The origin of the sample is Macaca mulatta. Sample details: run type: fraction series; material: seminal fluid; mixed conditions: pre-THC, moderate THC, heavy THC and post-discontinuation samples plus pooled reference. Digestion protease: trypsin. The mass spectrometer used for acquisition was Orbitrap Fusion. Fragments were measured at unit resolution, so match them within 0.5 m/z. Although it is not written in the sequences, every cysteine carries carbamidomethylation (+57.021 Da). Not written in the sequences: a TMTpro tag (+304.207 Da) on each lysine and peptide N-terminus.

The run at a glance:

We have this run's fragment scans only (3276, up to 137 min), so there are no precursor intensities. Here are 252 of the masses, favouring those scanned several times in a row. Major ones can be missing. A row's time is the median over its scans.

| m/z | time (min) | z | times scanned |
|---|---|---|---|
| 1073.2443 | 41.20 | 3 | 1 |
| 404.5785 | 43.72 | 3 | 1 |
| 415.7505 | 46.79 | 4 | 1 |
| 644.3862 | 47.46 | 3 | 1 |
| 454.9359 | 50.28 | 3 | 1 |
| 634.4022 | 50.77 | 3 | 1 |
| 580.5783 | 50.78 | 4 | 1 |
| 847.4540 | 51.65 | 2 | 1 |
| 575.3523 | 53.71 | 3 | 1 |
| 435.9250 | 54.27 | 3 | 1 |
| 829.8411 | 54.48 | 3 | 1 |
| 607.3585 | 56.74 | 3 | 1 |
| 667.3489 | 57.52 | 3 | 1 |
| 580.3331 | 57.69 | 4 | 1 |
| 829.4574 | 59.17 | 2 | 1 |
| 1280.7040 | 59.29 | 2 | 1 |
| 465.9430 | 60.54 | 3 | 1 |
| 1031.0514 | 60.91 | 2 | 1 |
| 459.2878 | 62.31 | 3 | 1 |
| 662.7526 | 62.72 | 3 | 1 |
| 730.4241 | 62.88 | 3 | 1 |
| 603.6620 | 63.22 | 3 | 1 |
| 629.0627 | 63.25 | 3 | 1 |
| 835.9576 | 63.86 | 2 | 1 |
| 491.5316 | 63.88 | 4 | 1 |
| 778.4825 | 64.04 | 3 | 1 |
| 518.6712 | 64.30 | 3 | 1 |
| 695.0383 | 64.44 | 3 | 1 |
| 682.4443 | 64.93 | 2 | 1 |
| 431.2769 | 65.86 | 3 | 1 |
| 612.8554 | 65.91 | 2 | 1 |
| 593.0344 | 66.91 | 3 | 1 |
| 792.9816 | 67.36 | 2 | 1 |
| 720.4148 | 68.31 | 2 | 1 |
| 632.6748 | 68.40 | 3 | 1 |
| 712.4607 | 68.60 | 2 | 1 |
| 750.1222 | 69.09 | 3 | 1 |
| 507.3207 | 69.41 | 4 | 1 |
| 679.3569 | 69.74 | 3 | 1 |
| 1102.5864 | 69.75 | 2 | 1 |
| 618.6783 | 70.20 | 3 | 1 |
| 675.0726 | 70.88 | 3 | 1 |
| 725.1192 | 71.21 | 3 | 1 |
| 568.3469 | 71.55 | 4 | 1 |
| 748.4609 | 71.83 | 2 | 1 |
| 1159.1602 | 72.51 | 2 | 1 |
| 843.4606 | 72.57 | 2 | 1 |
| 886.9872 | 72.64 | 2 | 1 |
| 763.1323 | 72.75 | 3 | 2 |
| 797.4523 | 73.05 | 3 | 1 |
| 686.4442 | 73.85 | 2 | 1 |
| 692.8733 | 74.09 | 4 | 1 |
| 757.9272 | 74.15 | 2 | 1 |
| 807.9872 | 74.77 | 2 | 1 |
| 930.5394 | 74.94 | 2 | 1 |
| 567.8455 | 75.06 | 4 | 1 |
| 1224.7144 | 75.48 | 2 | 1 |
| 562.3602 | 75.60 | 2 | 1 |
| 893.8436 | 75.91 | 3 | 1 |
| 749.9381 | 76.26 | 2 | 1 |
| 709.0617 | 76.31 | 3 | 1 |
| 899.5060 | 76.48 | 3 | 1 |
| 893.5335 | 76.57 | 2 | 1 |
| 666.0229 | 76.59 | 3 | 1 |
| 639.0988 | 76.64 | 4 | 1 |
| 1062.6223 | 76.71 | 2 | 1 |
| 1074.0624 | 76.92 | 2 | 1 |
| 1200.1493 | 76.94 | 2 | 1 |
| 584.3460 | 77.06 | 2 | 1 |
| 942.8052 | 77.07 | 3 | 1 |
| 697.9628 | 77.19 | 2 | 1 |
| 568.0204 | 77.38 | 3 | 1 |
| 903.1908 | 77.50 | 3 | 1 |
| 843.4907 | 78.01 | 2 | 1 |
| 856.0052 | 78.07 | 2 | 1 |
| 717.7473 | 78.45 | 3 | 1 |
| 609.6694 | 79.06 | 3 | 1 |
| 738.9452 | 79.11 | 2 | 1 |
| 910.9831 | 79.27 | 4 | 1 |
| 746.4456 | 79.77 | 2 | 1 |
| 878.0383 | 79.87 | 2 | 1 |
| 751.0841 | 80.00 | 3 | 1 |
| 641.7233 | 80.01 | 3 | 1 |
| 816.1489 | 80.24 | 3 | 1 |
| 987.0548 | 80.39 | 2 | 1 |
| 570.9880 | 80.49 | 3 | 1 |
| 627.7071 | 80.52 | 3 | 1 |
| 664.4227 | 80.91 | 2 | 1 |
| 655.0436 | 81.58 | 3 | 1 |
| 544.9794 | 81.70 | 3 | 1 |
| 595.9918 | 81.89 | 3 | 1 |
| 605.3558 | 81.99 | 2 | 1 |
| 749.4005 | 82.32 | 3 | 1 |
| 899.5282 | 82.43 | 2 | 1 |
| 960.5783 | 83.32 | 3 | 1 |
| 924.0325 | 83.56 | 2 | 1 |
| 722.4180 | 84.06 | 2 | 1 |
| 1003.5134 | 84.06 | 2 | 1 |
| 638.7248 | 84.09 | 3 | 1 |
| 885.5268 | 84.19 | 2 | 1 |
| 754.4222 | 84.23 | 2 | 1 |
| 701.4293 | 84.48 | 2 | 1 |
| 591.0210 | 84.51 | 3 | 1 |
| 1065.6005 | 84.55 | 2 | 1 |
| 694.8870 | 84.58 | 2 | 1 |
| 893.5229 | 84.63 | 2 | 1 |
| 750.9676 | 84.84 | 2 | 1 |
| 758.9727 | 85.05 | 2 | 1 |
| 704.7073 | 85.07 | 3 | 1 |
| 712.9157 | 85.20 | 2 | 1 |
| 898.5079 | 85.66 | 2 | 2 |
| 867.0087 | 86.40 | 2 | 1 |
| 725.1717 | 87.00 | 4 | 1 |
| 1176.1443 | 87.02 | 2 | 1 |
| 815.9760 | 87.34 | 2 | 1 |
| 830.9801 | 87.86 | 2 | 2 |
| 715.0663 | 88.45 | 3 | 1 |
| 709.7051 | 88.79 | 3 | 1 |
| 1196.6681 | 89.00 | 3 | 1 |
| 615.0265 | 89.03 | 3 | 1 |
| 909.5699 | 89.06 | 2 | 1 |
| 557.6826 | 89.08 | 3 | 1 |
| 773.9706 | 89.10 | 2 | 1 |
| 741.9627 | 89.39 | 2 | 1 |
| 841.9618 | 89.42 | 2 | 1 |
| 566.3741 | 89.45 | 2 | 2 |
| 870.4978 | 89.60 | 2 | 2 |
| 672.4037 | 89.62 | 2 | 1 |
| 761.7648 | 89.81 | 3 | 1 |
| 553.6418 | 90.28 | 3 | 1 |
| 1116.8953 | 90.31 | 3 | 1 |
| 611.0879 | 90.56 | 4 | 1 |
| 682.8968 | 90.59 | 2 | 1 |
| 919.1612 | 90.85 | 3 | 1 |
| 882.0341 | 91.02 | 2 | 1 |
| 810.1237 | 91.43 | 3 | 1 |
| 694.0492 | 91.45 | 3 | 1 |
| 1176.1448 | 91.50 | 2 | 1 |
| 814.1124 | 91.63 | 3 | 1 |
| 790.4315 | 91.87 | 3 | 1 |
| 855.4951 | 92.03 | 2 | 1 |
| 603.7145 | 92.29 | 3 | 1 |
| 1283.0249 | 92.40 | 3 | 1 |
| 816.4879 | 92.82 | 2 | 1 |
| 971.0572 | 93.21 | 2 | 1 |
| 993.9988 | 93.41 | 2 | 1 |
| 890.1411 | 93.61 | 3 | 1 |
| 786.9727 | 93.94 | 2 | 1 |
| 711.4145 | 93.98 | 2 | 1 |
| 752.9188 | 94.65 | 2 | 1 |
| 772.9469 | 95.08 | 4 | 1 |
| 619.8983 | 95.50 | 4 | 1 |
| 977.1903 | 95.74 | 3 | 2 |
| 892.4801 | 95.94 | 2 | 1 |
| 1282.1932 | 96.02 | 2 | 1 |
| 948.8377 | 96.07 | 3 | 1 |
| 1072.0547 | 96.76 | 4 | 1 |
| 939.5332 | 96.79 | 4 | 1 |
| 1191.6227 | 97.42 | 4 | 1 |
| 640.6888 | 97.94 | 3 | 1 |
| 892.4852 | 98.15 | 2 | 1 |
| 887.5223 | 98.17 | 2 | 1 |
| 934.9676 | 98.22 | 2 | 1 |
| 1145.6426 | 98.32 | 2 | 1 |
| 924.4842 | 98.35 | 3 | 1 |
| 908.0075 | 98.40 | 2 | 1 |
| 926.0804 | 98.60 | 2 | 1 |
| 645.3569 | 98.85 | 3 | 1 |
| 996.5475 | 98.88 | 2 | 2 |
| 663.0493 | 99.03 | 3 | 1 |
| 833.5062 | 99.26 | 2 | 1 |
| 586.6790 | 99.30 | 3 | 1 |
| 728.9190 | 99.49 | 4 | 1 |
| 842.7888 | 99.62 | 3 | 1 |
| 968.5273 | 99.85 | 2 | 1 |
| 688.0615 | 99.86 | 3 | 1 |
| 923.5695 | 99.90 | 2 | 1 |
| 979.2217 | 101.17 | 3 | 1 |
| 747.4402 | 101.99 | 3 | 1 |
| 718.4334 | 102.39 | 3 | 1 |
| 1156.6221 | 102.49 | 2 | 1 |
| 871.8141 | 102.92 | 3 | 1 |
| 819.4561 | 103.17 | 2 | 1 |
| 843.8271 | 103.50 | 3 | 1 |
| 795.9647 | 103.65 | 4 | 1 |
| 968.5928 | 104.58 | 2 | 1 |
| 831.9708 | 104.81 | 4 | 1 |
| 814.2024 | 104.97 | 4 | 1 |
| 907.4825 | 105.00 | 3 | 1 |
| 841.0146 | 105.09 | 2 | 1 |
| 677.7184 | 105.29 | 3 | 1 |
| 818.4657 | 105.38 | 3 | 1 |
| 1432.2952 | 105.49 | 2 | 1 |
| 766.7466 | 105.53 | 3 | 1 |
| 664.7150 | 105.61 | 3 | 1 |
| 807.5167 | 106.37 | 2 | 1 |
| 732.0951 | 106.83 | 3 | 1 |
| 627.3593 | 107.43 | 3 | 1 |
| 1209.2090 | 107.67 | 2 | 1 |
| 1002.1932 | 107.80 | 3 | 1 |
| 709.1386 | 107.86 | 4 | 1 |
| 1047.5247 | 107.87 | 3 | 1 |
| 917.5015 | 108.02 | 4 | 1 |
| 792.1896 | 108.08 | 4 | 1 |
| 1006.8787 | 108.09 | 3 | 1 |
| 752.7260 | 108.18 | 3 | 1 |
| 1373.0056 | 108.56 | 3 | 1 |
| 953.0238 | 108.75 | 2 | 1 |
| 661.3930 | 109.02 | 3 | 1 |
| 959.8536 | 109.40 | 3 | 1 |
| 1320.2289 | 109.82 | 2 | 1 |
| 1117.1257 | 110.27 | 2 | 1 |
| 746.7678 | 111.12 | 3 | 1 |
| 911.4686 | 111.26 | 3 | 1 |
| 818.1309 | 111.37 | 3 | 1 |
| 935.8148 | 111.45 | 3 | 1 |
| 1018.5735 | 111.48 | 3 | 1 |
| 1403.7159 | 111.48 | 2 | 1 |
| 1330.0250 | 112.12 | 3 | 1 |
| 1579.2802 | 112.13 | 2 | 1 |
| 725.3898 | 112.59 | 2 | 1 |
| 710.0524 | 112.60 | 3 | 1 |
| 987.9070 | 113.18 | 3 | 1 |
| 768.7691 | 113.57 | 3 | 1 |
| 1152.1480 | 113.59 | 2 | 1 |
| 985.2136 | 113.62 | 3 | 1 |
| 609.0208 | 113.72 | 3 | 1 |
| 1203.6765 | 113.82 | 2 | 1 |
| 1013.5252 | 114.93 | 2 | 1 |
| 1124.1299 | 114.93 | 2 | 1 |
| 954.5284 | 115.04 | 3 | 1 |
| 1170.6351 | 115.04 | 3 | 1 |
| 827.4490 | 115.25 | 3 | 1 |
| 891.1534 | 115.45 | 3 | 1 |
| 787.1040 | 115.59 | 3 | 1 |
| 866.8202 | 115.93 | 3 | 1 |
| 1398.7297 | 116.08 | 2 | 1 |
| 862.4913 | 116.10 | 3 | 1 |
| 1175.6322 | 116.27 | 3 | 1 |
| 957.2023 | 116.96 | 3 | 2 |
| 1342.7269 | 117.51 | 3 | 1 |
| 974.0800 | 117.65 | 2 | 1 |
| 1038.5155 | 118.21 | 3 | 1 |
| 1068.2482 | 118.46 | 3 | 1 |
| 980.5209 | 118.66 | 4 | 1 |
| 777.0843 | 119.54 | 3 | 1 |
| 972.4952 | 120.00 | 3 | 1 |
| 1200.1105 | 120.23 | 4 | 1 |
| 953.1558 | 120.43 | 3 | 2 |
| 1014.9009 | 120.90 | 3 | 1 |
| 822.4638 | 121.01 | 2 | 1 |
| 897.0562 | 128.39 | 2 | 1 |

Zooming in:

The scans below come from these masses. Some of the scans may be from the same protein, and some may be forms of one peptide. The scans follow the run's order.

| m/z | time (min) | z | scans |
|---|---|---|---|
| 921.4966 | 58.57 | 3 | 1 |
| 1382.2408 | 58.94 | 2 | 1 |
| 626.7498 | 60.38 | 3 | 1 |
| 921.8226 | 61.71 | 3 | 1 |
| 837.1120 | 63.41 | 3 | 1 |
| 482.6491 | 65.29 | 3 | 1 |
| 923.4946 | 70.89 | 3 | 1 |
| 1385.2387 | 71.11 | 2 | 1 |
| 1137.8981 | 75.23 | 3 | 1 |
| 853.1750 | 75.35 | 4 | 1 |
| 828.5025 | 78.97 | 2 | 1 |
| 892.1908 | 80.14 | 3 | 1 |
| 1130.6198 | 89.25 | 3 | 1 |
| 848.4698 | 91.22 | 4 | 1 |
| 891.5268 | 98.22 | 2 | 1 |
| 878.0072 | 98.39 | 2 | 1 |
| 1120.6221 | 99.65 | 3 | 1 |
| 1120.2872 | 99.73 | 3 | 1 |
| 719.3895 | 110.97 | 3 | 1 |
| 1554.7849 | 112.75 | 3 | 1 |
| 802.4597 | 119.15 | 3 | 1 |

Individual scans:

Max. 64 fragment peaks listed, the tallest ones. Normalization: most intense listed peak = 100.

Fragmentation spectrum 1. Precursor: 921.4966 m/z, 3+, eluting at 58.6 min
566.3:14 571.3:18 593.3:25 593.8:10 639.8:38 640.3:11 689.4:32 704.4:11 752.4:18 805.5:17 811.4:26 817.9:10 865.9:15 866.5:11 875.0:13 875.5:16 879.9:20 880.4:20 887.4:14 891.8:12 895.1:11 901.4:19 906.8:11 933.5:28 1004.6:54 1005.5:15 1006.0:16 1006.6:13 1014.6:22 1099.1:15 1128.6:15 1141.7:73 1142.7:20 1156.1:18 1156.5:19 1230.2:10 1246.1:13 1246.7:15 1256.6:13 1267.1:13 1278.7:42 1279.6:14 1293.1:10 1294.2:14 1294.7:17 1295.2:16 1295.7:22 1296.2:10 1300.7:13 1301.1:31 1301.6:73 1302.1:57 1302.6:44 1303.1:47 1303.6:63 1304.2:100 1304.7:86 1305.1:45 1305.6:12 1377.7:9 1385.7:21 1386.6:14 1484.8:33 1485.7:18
What each peak is:
  704.4 y3
  805.5 y4
  933.5 y5
  1004.6 y6
  1141.7 y7
  571.3 y7^2+
  1278.7 y8
  639.8 y8^2+
  1377.7 y9
  689.4 y9^2+
  817.9 y12^2+
  875.5 y13^2+
  1006.0 y15^2+
  1099.1 y16^2+
  1156.1 y17^2+
  566.3 b2
  752.4 b3
  1014.6 b5
  1128.6 b6
  1256.6 b8
  1385.7 b9
  1484.8 b10
  811.4 b11^2+
  880.4 b12^2+
  1246.7 b16^2+
  1294.7 b17^2+
  1005.5 y6 iso1
  1142.7 y7 iso1
  1279.6 y8 iso1
  1386.6 b9 iso1
  1485.7 b10 iso1
Peptide: FNWYVNGAEVHHAQTKPR
P(correct): 99%
Runners-up: nothing close
From: a variant or close relative of Ig-like domain-containing protein (F7HL06)

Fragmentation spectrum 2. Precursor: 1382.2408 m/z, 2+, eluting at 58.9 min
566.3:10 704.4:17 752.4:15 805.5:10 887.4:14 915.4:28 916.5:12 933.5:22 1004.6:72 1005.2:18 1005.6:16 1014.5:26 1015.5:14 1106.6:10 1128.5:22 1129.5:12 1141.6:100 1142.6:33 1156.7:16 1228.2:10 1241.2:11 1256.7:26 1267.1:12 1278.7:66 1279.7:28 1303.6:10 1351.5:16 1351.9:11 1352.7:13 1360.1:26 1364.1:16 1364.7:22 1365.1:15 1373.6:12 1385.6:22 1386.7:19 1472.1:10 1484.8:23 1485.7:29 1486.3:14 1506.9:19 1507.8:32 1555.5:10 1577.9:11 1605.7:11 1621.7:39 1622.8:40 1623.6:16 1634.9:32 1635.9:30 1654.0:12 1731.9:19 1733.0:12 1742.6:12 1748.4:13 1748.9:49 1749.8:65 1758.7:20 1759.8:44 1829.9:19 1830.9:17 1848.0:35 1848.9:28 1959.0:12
What each peak is:
  704.4 y3
  805.5 y4
  933.5 y5
  1004.6 y6
  1141.6 y7
  1278.7 y8
  1506.9 y10
  1577.9 y11
  1634.9 y12
  1748.9 y13
  1848.0 y14
  566.3 b2
  752.4 b3
  915.4 b4
  1014.5 b5
  1128.5 b6
  1256.7 b8
  1385.6 b9
  1484.8 b10
  1621.7 b11
  1758.7 b12
  1829.9 b13
  887.4 a4
  1015.5 b5 iso1
  1129.5 b6 iso1
  1142.6 y7 iso1
  1279.7 y8 iso1
  1386.7 b9 iso1
  1622.8 b11 iso1
  1635.9 y12 iso1
  1749.8 y13 iso1
  1830.9 b13 iso1
  1848.9 y14 iso1
Peptide: FNWYVNGAEVHHAQTKPR with an M+1 precursor
P(correct): 85%
Runners-up: FNWYVN[Deamidated]GAEVHHAQTKPR (15%)
From: a variant or close relative of Ig-like domain-containing protein (F7HL06)

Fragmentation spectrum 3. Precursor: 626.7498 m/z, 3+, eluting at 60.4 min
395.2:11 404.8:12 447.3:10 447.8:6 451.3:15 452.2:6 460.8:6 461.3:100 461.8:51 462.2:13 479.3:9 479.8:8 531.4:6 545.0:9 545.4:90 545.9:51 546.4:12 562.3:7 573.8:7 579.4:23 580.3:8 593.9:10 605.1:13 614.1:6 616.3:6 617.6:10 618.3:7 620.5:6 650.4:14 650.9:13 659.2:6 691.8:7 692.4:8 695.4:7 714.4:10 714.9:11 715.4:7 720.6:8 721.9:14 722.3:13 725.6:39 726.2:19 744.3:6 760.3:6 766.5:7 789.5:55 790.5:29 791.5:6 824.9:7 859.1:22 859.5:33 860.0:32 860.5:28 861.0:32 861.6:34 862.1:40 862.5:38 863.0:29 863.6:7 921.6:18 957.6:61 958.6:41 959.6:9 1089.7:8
What each peak is:
  451.3 y1
  579.4 y2
  692.4 y3
  789.5 y4
  395.2 y4^2+
  957.6 y6
  479.3 y6^2+
  404.8 b2^2+
  921.6 b3
  461.3 b3^2+
  1089.7 b5
  545.4 b5^2+
  593.9 b6^2+
  650.4 b7^2+
  714.9 b8^2+
  452.2 y1 iso1
  580.3 y2 iso1
  790.5 y4 iso1
  958.6 y6 iso1
Peptide: KALPAPIQK
P(correct): 99%
Runners-up: nothing close
From: a variant or close relative of Ig-like domain-containing protein (F7HL06)

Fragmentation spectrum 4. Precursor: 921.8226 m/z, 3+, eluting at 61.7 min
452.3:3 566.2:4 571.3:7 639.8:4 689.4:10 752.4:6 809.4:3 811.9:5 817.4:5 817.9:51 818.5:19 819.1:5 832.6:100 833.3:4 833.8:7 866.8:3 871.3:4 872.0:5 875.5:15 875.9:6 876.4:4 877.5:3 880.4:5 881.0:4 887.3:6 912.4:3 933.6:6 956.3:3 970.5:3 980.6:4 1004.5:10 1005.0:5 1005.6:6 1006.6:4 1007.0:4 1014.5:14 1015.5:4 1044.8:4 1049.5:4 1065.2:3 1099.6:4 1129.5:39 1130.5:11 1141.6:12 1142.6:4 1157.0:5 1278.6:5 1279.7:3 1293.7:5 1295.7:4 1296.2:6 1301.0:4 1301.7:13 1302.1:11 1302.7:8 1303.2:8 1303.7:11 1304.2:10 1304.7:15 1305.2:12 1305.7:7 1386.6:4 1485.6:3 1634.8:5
Against scan 1, this peptide measures about 0.98 Da heavier. The peaks in common include scan 1's y7, y7^2+, y8, y8^2+, y9^2+, y12^2+, y13^2+ and y16^2+.
What each peak is:
  933.6 y5
  1004.5 y6
  1141.6 y7
  571.3 y7^2+
  1278.6 y8
  639.8 y8^2+
  689.4 y9^2+
  1634.8 y12
  817.9 y12^2+
  875.5 y13^2+
  1099.6 y16^2+
  452.3 b1
  566.2 b2
  752.4 b3
  1014.5 b5
  1129.5 b6
  1386.6 b9
  1485.6 b10
  811.9 b11^2+
  880.4 b12^2+
  1015.5 b5 iso1
  1130.5 b6 iso1
  1142.6 y7 iso1
  1279.7 y8 iso1
Peptide: FNWYVN[Deamidated]GAEVHHAQTKPR
P(correct): 99%
Runners-up: nothing close
From: a variant or close relative of Ig-like domain-containing protein (F7HL06)

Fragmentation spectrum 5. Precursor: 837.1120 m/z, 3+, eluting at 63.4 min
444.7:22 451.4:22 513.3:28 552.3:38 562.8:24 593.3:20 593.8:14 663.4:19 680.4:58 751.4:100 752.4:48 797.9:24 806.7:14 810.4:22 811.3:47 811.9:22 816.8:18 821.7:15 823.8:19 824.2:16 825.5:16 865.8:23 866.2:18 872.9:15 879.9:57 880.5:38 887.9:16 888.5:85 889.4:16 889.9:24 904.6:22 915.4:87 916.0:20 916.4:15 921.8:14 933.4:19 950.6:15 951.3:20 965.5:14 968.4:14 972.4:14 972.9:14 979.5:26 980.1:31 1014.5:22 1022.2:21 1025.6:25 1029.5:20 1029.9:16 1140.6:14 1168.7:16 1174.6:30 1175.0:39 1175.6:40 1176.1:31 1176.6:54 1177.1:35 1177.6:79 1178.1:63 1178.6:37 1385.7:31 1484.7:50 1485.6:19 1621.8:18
Against scan 1, this peptide measures about 253.15 Da lighter. Shared peaks include scan 1's b5, b9, b10 and b11^2+. Shifted by that mass: scan 1's y3 to 451.4 (y1 here), y4 to 552.3 (y2 here), y5 to 680.4 (y3 here), y6 to 751.4 (y4 here), y7 to 888.5 (y5 here).
What each peak is:
  451.4 y1
  552.3 y2
  680.4 y3
  751.4 y4
  888.5 y5
  444.7 y5^2+
  1025.6 y6
  513.3 y6^2+
  562.8 y7^2+
  797.9 y12^2+
  972.4 y14^2+
  1029.5 y15^2+
  1014.5 b5
  1385.7 b9
  1484.7 b10
  1621.8 b11
  811.3 b11^2+
  979.5 b14^2+
  879.9 b12^2+ or y13^2+
  915.4 b4 or b13^2+
  889.4 y5 iso1
  1485.6 b10 iso1
Peptide: FNWYVNGAEVHHAQTK
P(correct): 99%
Runners-up: nothing close
From: a variant or close relative of Ig-like domain-containing protein (F7HL06)

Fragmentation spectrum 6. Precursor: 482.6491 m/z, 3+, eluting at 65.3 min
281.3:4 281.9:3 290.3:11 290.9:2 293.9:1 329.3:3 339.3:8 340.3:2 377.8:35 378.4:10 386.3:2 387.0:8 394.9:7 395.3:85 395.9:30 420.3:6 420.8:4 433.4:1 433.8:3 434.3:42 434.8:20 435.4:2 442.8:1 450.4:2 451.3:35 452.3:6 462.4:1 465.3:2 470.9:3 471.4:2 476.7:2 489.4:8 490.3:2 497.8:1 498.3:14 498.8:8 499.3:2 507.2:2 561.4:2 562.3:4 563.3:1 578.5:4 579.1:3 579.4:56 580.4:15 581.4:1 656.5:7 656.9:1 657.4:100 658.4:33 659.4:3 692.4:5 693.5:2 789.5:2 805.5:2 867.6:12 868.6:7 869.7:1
Compared with scan 3, this peptide measures about 432.30 Da lighter. The peaks in common include scan 3's y1, y2, y3, y4 and y4^2+. Moved by the same mass, divided by the ion's charge: that scan's b3 to 489.4 (b2 here), b5 to 657.4 (b4 here), b5^2+ to 329.3 (b4^2+ here), b6^2+ to 377.8 (b5^2+ here), b7^2+ to 434.3 (b6^2+ here).
What each peak is:
  451.3 y1
  579.4 y2
  290.3 y2^2+
  692.4 y3
  789.5 y4
  395.3 y4^2+
  489.4 b2
  657.4 b4
  329.3 b4^2+
  377.8 b5^2+
  867.6 b6
  434.3 b6^2+
  498.3 b7^2+
  562.3 y2-NH3
  471.4 b2-H2O
  452.3 y1 iso1
  490.3 b2 iso1
  563.3 y2-NH3 iso1
  580.4 y2 iso1
  658.4 b4 iso1
  693.5 y3 iso1
  868.6 b6 iso1
Peptide: ALPAPIQK
P(correct): 99%
Runners-up: nothing close
From: a variant or close relative of Ig-like domain-containing protein (F7HL06)

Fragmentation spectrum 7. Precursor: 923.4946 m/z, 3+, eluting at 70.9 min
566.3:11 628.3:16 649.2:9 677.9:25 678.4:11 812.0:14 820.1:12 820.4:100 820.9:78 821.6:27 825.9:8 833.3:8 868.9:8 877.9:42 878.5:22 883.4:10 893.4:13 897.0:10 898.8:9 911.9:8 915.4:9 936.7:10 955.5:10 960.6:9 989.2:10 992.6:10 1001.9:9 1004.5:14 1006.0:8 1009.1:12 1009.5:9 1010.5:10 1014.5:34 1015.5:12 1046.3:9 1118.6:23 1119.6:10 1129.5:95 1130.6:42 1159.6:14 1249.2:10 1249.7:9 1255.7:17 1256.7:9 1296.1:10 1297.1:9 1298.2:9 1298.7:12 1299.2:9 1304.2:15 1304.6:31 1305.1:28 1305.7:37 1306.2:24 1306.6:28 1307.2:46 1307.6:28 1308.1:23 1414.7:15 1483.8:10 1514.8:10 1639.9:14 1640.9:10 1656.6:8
What each peak is:
  1004.5 y6
  1118.6 y7
  1255.7 y8
  628.3 y8^2+
  677.9 y9^2+
  1483.8 y10
  1639.9 y12
  820.4 y12^2+
  877.9 y13^2+
  1009.1 y15^2+
  1159.6 y17^2+
  566.3 b2
  915.4 b4
  1014.5 b5
  1129.5 b6
  1414.7 b9
  825.9 b11^2+
  883.4 b12^2+
  1249.2 b16^2+
  1015.5 b5 iso1
  1119.6 y7 iso1
  1130.6 b6 iso1
  1256.7 y8 iso1
  1640.9 y12 iso1
Peptide: FNWYVDGVEVHNAQTKPR
P(correct): 99%
Runners-up: nothing close
From: Ig-like domain-containing protein (F7HL06)

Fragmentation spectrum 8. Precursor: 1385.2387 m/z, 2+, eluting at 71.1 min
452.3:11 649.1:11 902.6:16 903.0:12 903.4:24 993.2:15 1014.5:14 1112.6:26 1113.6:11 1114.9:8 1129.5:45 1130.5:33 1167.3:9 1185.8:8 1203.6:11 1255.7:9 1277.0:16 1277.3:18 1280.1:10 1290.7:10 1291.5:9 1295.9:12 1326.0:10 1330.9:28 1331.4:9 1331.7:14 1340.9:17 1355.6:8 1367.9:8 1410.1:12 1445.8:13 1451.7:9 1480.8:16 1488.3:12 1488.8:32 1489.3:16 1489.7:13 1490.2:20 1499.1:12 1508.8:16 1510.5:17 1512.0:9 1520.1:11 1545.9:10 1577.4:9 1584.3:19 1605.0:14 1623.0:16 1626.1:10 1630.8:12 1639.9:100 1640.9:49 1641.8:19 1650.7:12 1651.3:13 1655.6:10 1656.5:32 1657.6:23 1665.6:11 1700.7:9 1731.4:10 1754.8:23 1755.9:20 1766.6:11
What each peak is:
  1255.7 y8
  1639.9 y12
  1754.8 y13
  452.3 b1
  1014.5 b5
  1129.5 b6
  1650.7 b11
  1112.6 b6-NH3
  1113.6 b6-NH3 iso1
  1130.5 b6 iso1
  1640.9 y12 iso1
  1755.9 y13 iso1
Peptide: FNWYVDGVEVHNAQTKPR with an M+1 precursor
P(correct): 60%
Runners-up: other (40%)
From: Ig-like domain-containing protein (F7HL06), if the peptide is right

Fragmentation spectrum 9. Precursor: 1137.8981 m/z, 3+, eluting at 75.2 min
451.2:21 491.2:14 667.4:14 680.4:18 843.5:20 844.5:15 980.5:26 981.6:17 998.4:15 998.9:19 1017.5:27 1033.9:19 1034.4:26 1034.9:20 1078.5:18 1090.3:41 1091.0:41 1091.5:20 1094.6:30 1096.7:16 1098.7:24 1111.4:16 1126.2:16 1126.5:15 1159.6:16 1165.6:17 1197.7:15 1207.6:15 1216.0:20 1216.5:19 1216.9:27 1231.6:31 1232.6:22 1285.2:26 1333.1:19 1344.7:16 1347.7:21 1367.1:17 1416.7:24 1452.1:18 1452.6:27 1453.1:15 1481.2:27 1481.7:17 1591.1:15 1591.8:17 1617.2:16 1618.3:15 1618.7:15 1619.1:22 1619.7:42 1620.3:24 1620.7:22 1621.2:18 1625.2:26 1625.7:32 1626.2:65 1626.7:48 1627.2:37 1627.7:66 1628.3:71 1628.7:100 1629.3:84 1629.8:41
What each peak is:
  451.2 y1
  680.4 y3
  843.5 y4
  980.5 y5
  1094.6 y6
  1231.6 y7
  1344.7 y8
  1333.1 y20^2+
  491.2 b1
  998.9 b14^2+
  1034.4 b15^2+
  1091.0 b16^2+
  1159.6 b17^2+
  1216.9 b18^2+
  1285.2 b19^2+
  1481.2 b22^2+
  1207.6 b18-H2O^2+
  981.6 y5 iso1
  1232.6 y7 iso1
Peptide: WQQGNTFSCSVMHEALHNHYTQK
P(correct): 90%
Runners-up: nothing close
From: Ig-like domain-containing protein (F7HL06)

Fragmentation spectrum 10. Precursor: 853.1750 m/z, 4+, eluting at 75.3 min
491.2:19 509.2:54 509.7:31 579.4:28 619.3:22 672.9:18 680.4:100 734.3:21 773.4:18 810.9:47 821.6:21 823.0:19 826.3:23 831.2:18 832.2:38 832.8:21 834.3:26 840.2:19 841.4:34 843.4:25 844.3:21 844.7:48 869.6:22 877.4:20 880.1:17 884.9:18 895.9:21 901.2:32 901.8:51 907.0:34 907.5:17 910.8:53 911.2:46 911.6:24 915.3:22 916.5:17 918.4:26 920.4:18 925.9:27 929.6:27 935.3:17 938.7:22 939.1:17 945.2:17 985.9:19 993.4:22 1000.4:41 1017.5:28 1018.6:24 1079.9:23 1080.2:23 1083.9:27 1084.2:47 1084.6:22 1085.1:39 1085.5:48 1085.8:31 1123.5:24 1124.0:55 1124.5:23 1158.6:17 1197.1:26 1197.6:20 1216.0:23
What each peak is:
  579.4 y2
  680.4 y3
  843.4 y4
  841.4 y11^2+
  907.0 y12^2+
  1079.9 y15^2+
  1124.0 y16^2+
  1197.1 y17^2+
  491.2 b1
  619.3 b2
  918.4 b5
  1017.5 b6
  1158.6 b17^2+
  810.9 b18^3+
  910.8 b20^3+
  1000.4 y14^2+ or b6-NH3
Peptide: WQQGNVFSCSVMHEALHNHYTQK
P(correct): 99%
Runners-up: nothing close
From: a variant or close relative of Ig-like domain-containing protein (F7HL06)

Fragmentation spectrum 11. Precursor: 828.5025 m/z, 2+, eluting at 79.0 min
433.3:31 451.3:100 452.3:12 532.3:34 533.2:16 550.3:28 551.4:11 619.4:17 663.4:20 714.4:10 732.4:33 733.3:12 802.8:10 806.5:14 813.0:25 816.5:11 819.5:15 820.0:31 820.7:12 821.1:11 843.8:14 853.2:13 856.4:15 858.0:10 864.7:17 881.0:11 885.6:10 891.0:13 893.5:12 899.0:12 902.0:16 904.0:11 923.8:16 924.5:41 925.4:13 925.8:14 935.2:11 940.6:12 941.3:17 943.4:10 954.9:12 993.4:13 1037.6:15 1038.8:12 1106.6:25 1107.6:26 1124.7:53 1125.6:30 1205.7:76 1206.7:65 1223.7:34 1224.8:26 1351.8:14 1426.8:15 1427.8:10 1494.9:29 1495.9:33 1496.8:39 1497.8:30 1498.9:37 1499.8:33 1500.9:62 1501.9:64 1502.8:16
What each peak is:
  451.3 y1
  550.3 y2
  663.4 y3
  924.5 y5
  1037.6 y6
  1124.7 y7
  1223.7 y8
  433.3 b1
  532.3 b2
  619.4 b3
  732.4 b4
  993.4 b6
  1106.6 b7
  1205.7 b8
  806.5 y4-NH3
  1107.6 y7-NH3
  714.4 b4-H2O
  816.5 b5-NH3
  819.5 prec-H2O^2+
  452.3 y1 iso1
  533.2 b2 iso1
  551.4 y2 iso1
  733.3 b4 iso1
  925.4 y5 iso1
  1125.6 y7 iso1
  1206.7 b8 iso1
  1224.8 y8 iso1
Peptide: QVSLTCLVK
P(correct): 99%
Runners-up: nothing close
From: Ig-like domain-containing protein (F7HL06)

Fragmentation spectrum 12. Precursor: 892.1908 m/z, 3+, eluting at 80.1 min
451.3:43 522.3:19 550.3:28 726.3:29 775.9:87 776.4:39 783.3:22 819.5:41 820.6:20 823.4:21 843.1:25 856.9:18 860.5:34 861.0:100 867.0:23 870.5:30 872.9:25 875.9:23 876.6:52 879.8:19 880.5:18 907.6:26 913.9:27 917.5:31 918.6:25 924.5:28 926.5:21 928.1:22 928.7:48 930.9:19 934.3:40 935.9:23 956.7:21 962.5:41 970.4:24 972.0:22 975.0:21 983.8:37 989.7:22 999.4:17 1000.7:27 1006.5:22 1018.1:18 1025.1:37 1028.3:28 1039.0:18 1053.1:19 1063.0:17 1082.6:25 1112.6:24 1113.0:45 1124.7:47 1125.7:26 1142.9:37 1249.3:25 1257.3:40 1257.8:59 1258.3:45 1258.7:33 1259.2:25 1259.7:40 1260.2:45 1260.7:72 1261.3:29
Compared with scan 11, the neutral mass is about 1018.56 Da heavier. Shared peaks include scan 11's y1, y2, y5 and y7.
What each peak is:
  451.3 y1
  550.3 y2
  823.4 y4
  924.5 y5
  1124.7 y7
  726.3 b7^2+
  775.9 b8^2+
  819.5 b9^2+
  875.9 b10^2+
  926.5 b11^2+
  1006.5 b12^2+
  1063.0 b13^2+
  1113.0 b14^2+
  1125.7 y7 iso1
Peptide: EELTKNQVSLTCLVK
P(correct): 99%
Runners-up: nothing close
From: Ig-like domain-containing protein (F7HL06)

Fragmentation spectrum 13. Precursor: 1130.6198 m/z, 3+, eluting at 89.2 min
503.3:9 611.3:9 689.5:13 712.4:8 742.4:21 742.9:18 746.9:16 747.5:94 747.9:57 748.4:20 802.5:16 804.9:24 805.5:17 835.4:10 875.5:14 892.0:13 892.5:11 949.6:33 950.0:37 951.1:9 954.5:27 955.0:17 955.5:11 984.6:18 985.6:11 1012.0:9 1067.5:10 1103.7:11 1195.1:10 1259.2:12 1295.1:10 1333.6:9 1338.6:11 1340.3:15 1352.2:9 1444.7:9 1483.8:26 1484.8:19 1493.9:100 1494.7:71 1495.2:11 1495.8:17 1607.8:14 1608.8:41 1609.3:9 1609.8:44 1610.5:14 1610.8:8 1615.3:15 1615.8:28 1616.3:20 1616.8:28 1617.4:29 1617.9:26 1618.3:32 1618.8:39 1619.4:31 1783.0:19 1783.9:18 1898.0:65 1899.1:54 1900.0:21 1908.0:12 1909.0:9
What each peak is:
  611.3 y2
  712.4 y3
  875.5 y4
  747.5 y7^2+
  1607.8 y8
  954.5 y10^2+
  1012.0 y11^2+
  1195.1 y14^2+
  1295.1 y16^2+
  1444.7 y19^2+
  503.3 b2
  689.5 b4
  802.5 b5
  1103.7 b8
  1483.8 b11
  742.4 b11^2+
  835.4 b12^2+
  1783.0 b13
  892.0 b13^2+
  984.6 b7-H2O
  1493.9 y7 or y20^2+
  985.6 b7-H2O iso1
  1484.8 b11 iso1
  1783.9 b13 iso1
Peptide: VVSVLTVTHQDWLNGKEYTCK
P(correct): 90%
Runners-up: nothing close
From: Ig-like domain-containing protein (F7HL06)

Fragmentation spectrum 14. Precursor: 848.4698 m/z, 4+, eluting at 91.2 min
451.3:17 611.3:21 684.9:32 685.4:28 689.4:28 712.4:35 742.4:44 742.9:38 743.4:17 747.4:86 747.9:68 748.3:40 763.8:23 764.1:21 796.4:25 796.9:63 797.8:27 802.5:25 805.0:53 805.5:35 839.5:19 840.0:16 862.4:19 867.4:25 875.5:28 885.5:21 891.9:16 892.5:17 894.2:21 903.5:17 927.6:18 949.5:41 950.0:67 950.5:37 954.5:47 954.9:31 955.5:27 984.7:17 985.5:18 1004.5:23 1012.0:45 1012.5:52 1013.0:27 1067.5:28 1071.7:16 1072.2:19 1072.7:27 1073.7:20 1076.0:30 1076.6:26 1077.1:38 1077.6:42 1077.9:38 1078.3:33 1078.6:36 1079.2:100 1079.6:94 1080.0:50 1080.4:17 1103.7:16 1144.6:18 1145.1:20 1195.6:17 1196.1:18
Against scan 13, the neutral mass is about 1.01 Da heavier. Shared peaks include that scan's b5, b8, b11^2+, b13^2+, y2, y3, y4 and y10^2+.
What each peak is:
  451.3 y1
  611.3 y2
  712.4 y3
  875.5 y4
  1004.5 y5
  954.5 y10^2+
  1012.5 y11^2+
  1076.0 y12^2+
  1145.1 y13^2+
  1195.6 y14^2+
  689.4 b4
  802.5 b5
  903.5 b6
  1103.7 b8
  684.9 b10^2+
  742.4 b11^2+
  891.9 b13^2+
  950.0 b14^2+
  885.5 b6-H2O
  984.7 b7-H2O
Peptide: VVSVLTVTHQDWLN[Deamidated]GKEYTCK
P(correct): 98%
Runners-up: nothing close
From: Ig-like domain-containing protein (F7HL06)

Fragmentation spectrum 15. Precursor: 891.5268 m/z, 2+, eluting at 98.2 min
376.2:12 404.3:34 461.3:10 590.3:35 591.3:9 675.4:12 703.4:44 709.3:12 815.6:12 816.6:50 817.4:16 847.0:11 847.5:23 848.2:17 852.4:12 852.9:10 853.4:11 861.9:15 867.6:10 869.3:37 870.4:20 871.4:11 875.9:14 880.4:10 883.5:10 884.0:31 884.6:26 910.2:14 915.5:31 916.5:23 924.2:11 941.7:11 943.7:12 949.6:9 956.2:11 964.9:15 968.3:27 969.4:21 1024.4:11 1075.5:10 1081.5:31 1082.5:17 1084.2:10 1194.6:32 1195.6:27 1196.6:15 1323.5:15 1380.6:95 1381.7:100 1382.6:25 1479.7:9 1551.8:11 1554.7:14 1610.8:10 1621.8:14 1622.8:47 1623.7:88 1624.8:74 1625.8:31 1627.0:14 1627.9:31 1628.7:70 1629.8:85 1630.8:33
What each peak is: nothing assigned
Peptide: unknown

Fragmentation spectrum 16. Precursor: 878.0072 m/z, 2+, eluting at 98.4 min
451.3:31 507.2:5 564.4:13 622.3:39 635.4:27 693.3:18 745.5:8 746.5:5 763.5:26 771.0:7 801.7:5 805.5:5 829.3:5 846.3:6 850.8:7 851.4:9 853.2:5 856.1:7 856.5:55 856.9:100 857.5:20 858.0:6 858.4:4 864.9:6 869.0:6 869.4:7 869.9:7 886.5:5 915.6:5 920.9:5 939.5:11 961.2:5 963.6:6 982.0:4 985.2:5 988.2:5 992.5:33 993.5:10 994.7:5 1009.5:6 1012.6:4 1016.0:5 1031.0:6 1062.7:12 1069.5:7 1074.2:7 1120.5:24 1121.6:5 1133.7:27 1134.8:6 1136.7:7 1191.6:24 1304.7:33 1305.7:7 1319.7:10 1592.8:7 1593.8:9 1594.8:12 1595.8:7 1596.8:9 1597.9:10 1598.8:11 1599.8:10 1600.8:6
What each peak is:
  451.3 y1
  564.4 y2
  635.4 y3
  763.5 y4
  1062.7 y6
  1133.7 y7
  1319.7 y9
  507.2 b2
  622.3 b3
  693.3 b4
  992.5 b6
  1120.5 b7
  1191.6 b8
  1304.7 b9
  745.5 y4-H2O
  851.4 a5
  869.0 prec-H2O^2+
  993.5 b6 iso1
  1121.6 b7 iso1
  1134.8 y7 iso1
  1305.7 b9 iso1
Peptide: MADAWIQAIK
P(correct): 99%
Runners-up: nothing close
From: alpha-1,6-mannosyl-glycoprotein 6-beta-N-acetylglucosaminyltransferase (MGAT5, G7NB12)

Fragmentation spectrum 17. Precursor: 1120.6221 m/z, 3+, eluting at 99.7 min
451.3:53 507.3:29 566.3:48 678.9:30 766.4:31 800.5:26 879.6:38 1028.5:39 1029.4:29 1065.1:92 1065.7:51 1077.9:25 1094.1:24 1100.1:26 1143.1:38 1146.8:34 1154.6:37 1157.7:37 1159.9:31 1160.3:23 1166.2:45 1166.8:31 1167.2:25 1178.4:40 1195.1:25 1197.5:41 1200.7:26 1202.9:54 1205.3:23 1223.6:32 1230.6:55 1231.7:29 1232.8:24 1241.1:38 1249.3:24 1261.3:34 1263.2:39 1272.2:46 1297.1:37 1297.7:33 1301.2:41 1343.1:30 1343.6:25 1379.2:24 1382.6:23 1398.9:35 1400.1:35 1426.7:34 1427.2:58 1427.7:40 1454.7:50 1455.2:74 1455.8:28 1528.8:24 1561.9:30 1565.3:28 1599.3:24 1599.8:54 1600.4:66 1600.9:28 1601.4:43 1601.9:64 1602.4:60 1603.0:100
What each peak is:
  451.3 y1
  566.3 y2
  766.4 y4
  879.6 y5
  1398.9 y7
  1561.9 y8
  1065.1 y13^2+
  1166.2 y15^2+
  1223.6 y16^2+
  1427.2 y20^2+
  507.3 b2
  800.5 b5
  1028.5 b7
  1230.6 b9
  1241.1 b17^2+
  1297.1 b18^2+
  1455.2 b21^2+
  678.9 b11-H2O^2+
  1029.4 b7 iso1
  1231.7 b9 iso1
Peptide: TTPPVLDSDGSYFLYSKLTVDK with an M+1 precursor
P(correct): 99%
Runners-up: nothing close
From: Ig-like domain-containing protein (F7HL06)

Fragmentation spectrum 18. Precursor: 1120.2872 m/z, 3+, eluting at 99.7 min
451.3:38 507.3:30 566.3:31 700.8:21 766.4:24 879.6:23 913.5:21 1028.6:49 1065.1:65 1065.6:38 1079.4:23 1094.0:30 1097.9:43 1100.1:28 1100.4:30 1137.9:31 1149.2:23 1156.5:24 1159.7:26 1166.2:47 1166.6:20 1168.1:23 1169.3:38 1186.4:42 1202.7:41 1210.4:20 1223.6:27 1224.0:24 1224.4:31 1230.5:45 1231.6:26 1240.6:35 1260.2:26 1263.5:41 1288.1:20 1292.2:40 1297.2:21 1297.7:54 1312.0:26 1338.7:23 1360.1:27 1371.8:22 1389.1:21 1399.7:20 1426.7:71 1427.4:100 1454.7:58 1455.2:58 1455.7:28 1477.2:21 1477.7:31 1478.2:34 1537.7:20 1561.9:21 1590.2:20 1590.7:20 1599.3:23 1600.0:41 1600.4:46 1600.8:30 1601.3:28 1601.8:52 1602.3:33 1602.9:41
What each peak is:
  451.3 y1
  566.3 y2
  766.4 y4
  879.6 y5
  1312.0 y6
  1561.9 y8
  1065.1 y13^2+
  1166.2 y15^2+
  1223.6 y16^2+
  1426.7 y20^2+
  1477.7 y21^2+
  507.3 b2
  913.5 b6
  1028.6 b7
  1230.5 b9
  1537.7 b12
  1240.6 b17^2+
  1297.7 b18^2+
  1455.2 b21^2+
  1288.1 b18-H2O^2+
  1338.7 b19-H2O^2+
  1231.6 b9 iso1
Peptide: TTPPVLDSDGSYFLYSKLTVDK
P(correct): 99%
Runners-up: nothing close
From: Ig-like domain-containing protein (F7HL06)

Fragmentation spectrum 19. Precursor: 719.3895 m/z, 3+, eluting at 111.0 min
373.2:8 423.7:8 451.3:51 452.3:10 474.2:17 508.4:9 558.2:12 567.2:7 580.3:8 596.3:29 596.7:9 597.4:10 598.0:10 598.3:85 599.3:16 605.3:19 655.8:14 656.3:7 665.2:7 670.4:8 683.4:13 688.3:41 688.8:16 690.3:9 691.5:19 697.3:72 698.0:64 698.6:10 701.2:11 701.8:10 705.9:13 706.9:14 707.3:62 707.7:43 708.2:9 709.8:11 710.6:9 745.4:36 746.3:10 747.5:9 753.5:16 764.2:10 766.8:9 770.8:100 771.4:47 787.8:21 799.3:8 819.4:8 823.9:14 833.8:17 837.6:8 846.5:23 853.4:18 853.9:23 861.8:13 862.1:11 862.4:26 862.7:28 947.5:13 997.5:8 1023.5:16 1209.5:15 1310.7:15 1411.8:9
What each peak is:
  451.3 y1
  598.3 y2
  745.4 y3
  373.2 y3^2+
  846.5 y4
  423.7 y4^2+
  947.5 y5
  474.2 y5^2+
  567.2 y6^2+
  1023.5 b6
  1209.5 b7
  605.3 b7^2+
  1310.7 b8
  655.8 b8^2+
  1411.8 b9
  853.9 b11^2+
  580.3 y2-H2O
  596.3 b7-H2O^2+
  697.3 b9-H2O^2+
  770.8 b10-H2O^2+
  599.3 y2 iso1
  746.3 y3 iso1
Peptide: FLLEDTWTTFM[Oxidation]K
P(correct): 99%
Runners-up: nothing close
From: Semaphorin-5A (SEMA5A, F6TR62)

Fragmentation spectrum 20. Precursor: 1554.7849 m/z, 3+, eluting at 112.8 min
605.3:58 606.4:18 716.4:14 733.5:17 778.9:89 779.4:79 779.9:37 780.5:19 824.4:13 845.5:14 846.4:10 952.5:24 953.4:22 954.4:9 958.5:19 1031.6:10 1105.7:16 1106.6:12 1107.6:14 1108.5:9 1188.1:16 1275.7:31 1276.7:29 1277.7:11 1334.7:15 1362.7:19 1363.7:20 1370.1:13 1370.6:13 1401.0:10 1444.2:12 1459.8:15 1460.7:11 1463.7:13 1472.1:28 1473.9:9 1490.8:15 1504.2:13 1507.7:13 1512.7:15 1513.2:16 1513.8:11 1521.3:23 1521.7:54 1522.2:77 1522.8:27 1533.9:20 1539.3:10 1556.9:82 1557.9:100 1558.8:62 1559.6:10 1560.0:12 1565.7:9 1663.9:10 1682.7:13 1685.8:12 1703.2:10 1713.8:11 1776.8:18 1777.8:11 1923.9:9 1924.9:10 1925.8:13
What each peak is: nothing assigned
Peptide: unknown

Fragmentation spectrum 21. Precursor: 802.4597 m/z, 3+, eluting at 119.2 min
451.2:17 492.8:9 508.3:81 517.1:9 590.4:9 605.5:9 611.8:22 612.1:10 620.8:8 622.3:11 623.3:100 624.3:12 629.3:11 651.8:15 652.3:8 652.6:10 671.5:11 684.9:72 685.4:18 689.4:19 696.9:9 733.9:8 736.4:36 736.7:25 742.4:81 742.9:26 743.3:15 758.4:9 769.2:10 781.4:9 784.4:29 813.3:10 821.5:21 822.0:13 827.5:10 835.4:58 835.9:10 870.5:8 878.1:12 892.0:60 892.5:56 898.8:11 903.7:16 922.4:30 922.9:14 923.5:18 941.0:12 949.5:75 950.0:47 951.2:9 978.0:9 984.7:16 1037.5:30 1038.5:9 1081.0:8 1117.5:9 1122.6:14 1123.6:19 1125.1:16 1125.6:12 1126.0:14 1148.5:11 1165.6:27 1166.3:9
Relative to scan 14, the neutral mass is about 985.49 Da lighter. The peaks in common include that scan's b4, b6, b10^2+, b11^2+, b13^2+ and y1.
What each peak is:
  451.2 y1
  508.3 y2
  623.3 y3
  736.4 y4
  922.4 y5
  1037.5 y6
  1165.6 y7
  651.8 y8^2+
  590.4 b3
  689.4 b4
  903.7 b6
  620.8 b9^2+
  684.9 b10^2+
  742.4 b11^2+
  835.4 b12^2+
  892.0 b13^2+
  949.5 b14^2+
  978.0 b15^2+
  1148.5 y7-NH3
  984.7 b7-H2O
  624.3 y3 iso1
  1038.5 y6 iso1
Peptide: VVSVLTVTHQDWLN[Deamidated]GK
P(correct): 99%
Runners-up: nothing close
From: Ig-like domain-containing protein (F7HL06)

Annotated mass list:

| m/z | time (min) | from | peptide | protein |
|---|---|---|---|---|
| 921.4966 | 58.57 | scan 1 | FNWYVNGAEVHHAQTKPR | a variant or close relative of Ig-like domain-containing protein (F7HL06) |
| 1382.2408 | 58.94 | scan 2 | FNWYVNGAEVHHAQTKPR with an M+1 precursor | a variant or close relative of Ig-like domain-containing protein (F7HL06) |
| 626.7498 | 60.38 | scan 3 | KALPAPIQK | a variant or close relative of Ig-like domain-containing protein (F7HL06) |
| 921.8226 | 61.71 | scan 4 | FNWYVN[Deamidated]GAEVHHAQTKPR | a variant or close relative of Ig-like domain-containing protein (F7HL06) |
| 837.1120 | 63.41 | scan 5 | FNWYVNGAEVHHAQTK | a variant or close relative of Ig-like domain-containing protein (F7HL06) |
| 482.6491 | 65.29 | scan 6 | ALPAPIQK | a variant or close relative of Ig-like domain-containing protein (F7HL06) |
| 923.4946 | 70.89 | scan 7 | FNWYVDGVEVHNAQTKPR | Ig-like domain-containing protein (F7HL06) |
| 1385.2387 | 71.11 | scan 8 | FNWYVDGVEVHNAQTKPR with an M+1 precursor (uncertain) | Ig-like domain-containing protein (F7HL06), if the peptide is right |
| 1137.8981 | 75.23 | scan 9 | WQQGNTFSCSVMHEALHNHYTQK | Ig-like domain-containing protein (F7HL06) |
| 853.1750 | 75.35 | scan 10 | WQQGNVFSCSVMHEALHNHYTQK | a variant or close relative of Ig-like domain-containing protein (F7HL06) |
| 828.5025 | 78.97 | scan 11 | QVSLTCLVK | Ig-like domain-containing protein (F7HL06) |
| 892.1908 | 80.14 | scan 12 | EELTKNQVSLTCLVK | Ig-like domain-containing protein (F7HL06) |
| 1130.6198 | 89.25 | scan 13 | VVSVLTVTHQDWLNGKEYTCK | Ig-like domain-containing protein (F7HL06) |
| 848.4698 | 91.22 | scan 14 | VVSVLTVTHQDWLN[Deamidated]GKEYTCK | Ig-like domain-containing protein (F7HL06) |
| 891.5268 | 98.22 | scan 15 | not assigned | - |
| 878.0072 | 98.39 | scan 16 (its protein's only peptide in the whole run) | MADAWIQAIK | MGAT5 (rests on one peptide) |
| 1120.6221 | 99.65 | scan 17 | TTPPVLDSDGSYFLYSKLTVDK with an M+1 precursor | Ig-like domain-containing protein (F7HL06) |
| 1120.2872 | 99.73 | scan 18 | TTPPVLDSDGSYFLYSKLTVDK | Ig-like domain-containing protein (F7HL06) |
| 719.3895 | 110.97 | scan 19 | FLLEDTWTTFM[Oxidation]K | SEMA5A |
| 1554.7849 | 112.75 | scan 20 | not assigned | - |
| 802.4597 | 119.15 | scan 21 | VVSVLTVTHQDWLN[Deamidated]GK | Ig-like domain-containing protein (F7HL06) |

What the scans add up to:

- Scans 1, 2, 3, 4, 5, 6, 7, 9, 10, 11, 12, 13, 14, 17, 18 and 21: 12 peptides of Ig-like domain-containing protein (F7HL06) or of its close relatives. Scan 8 may belong here too.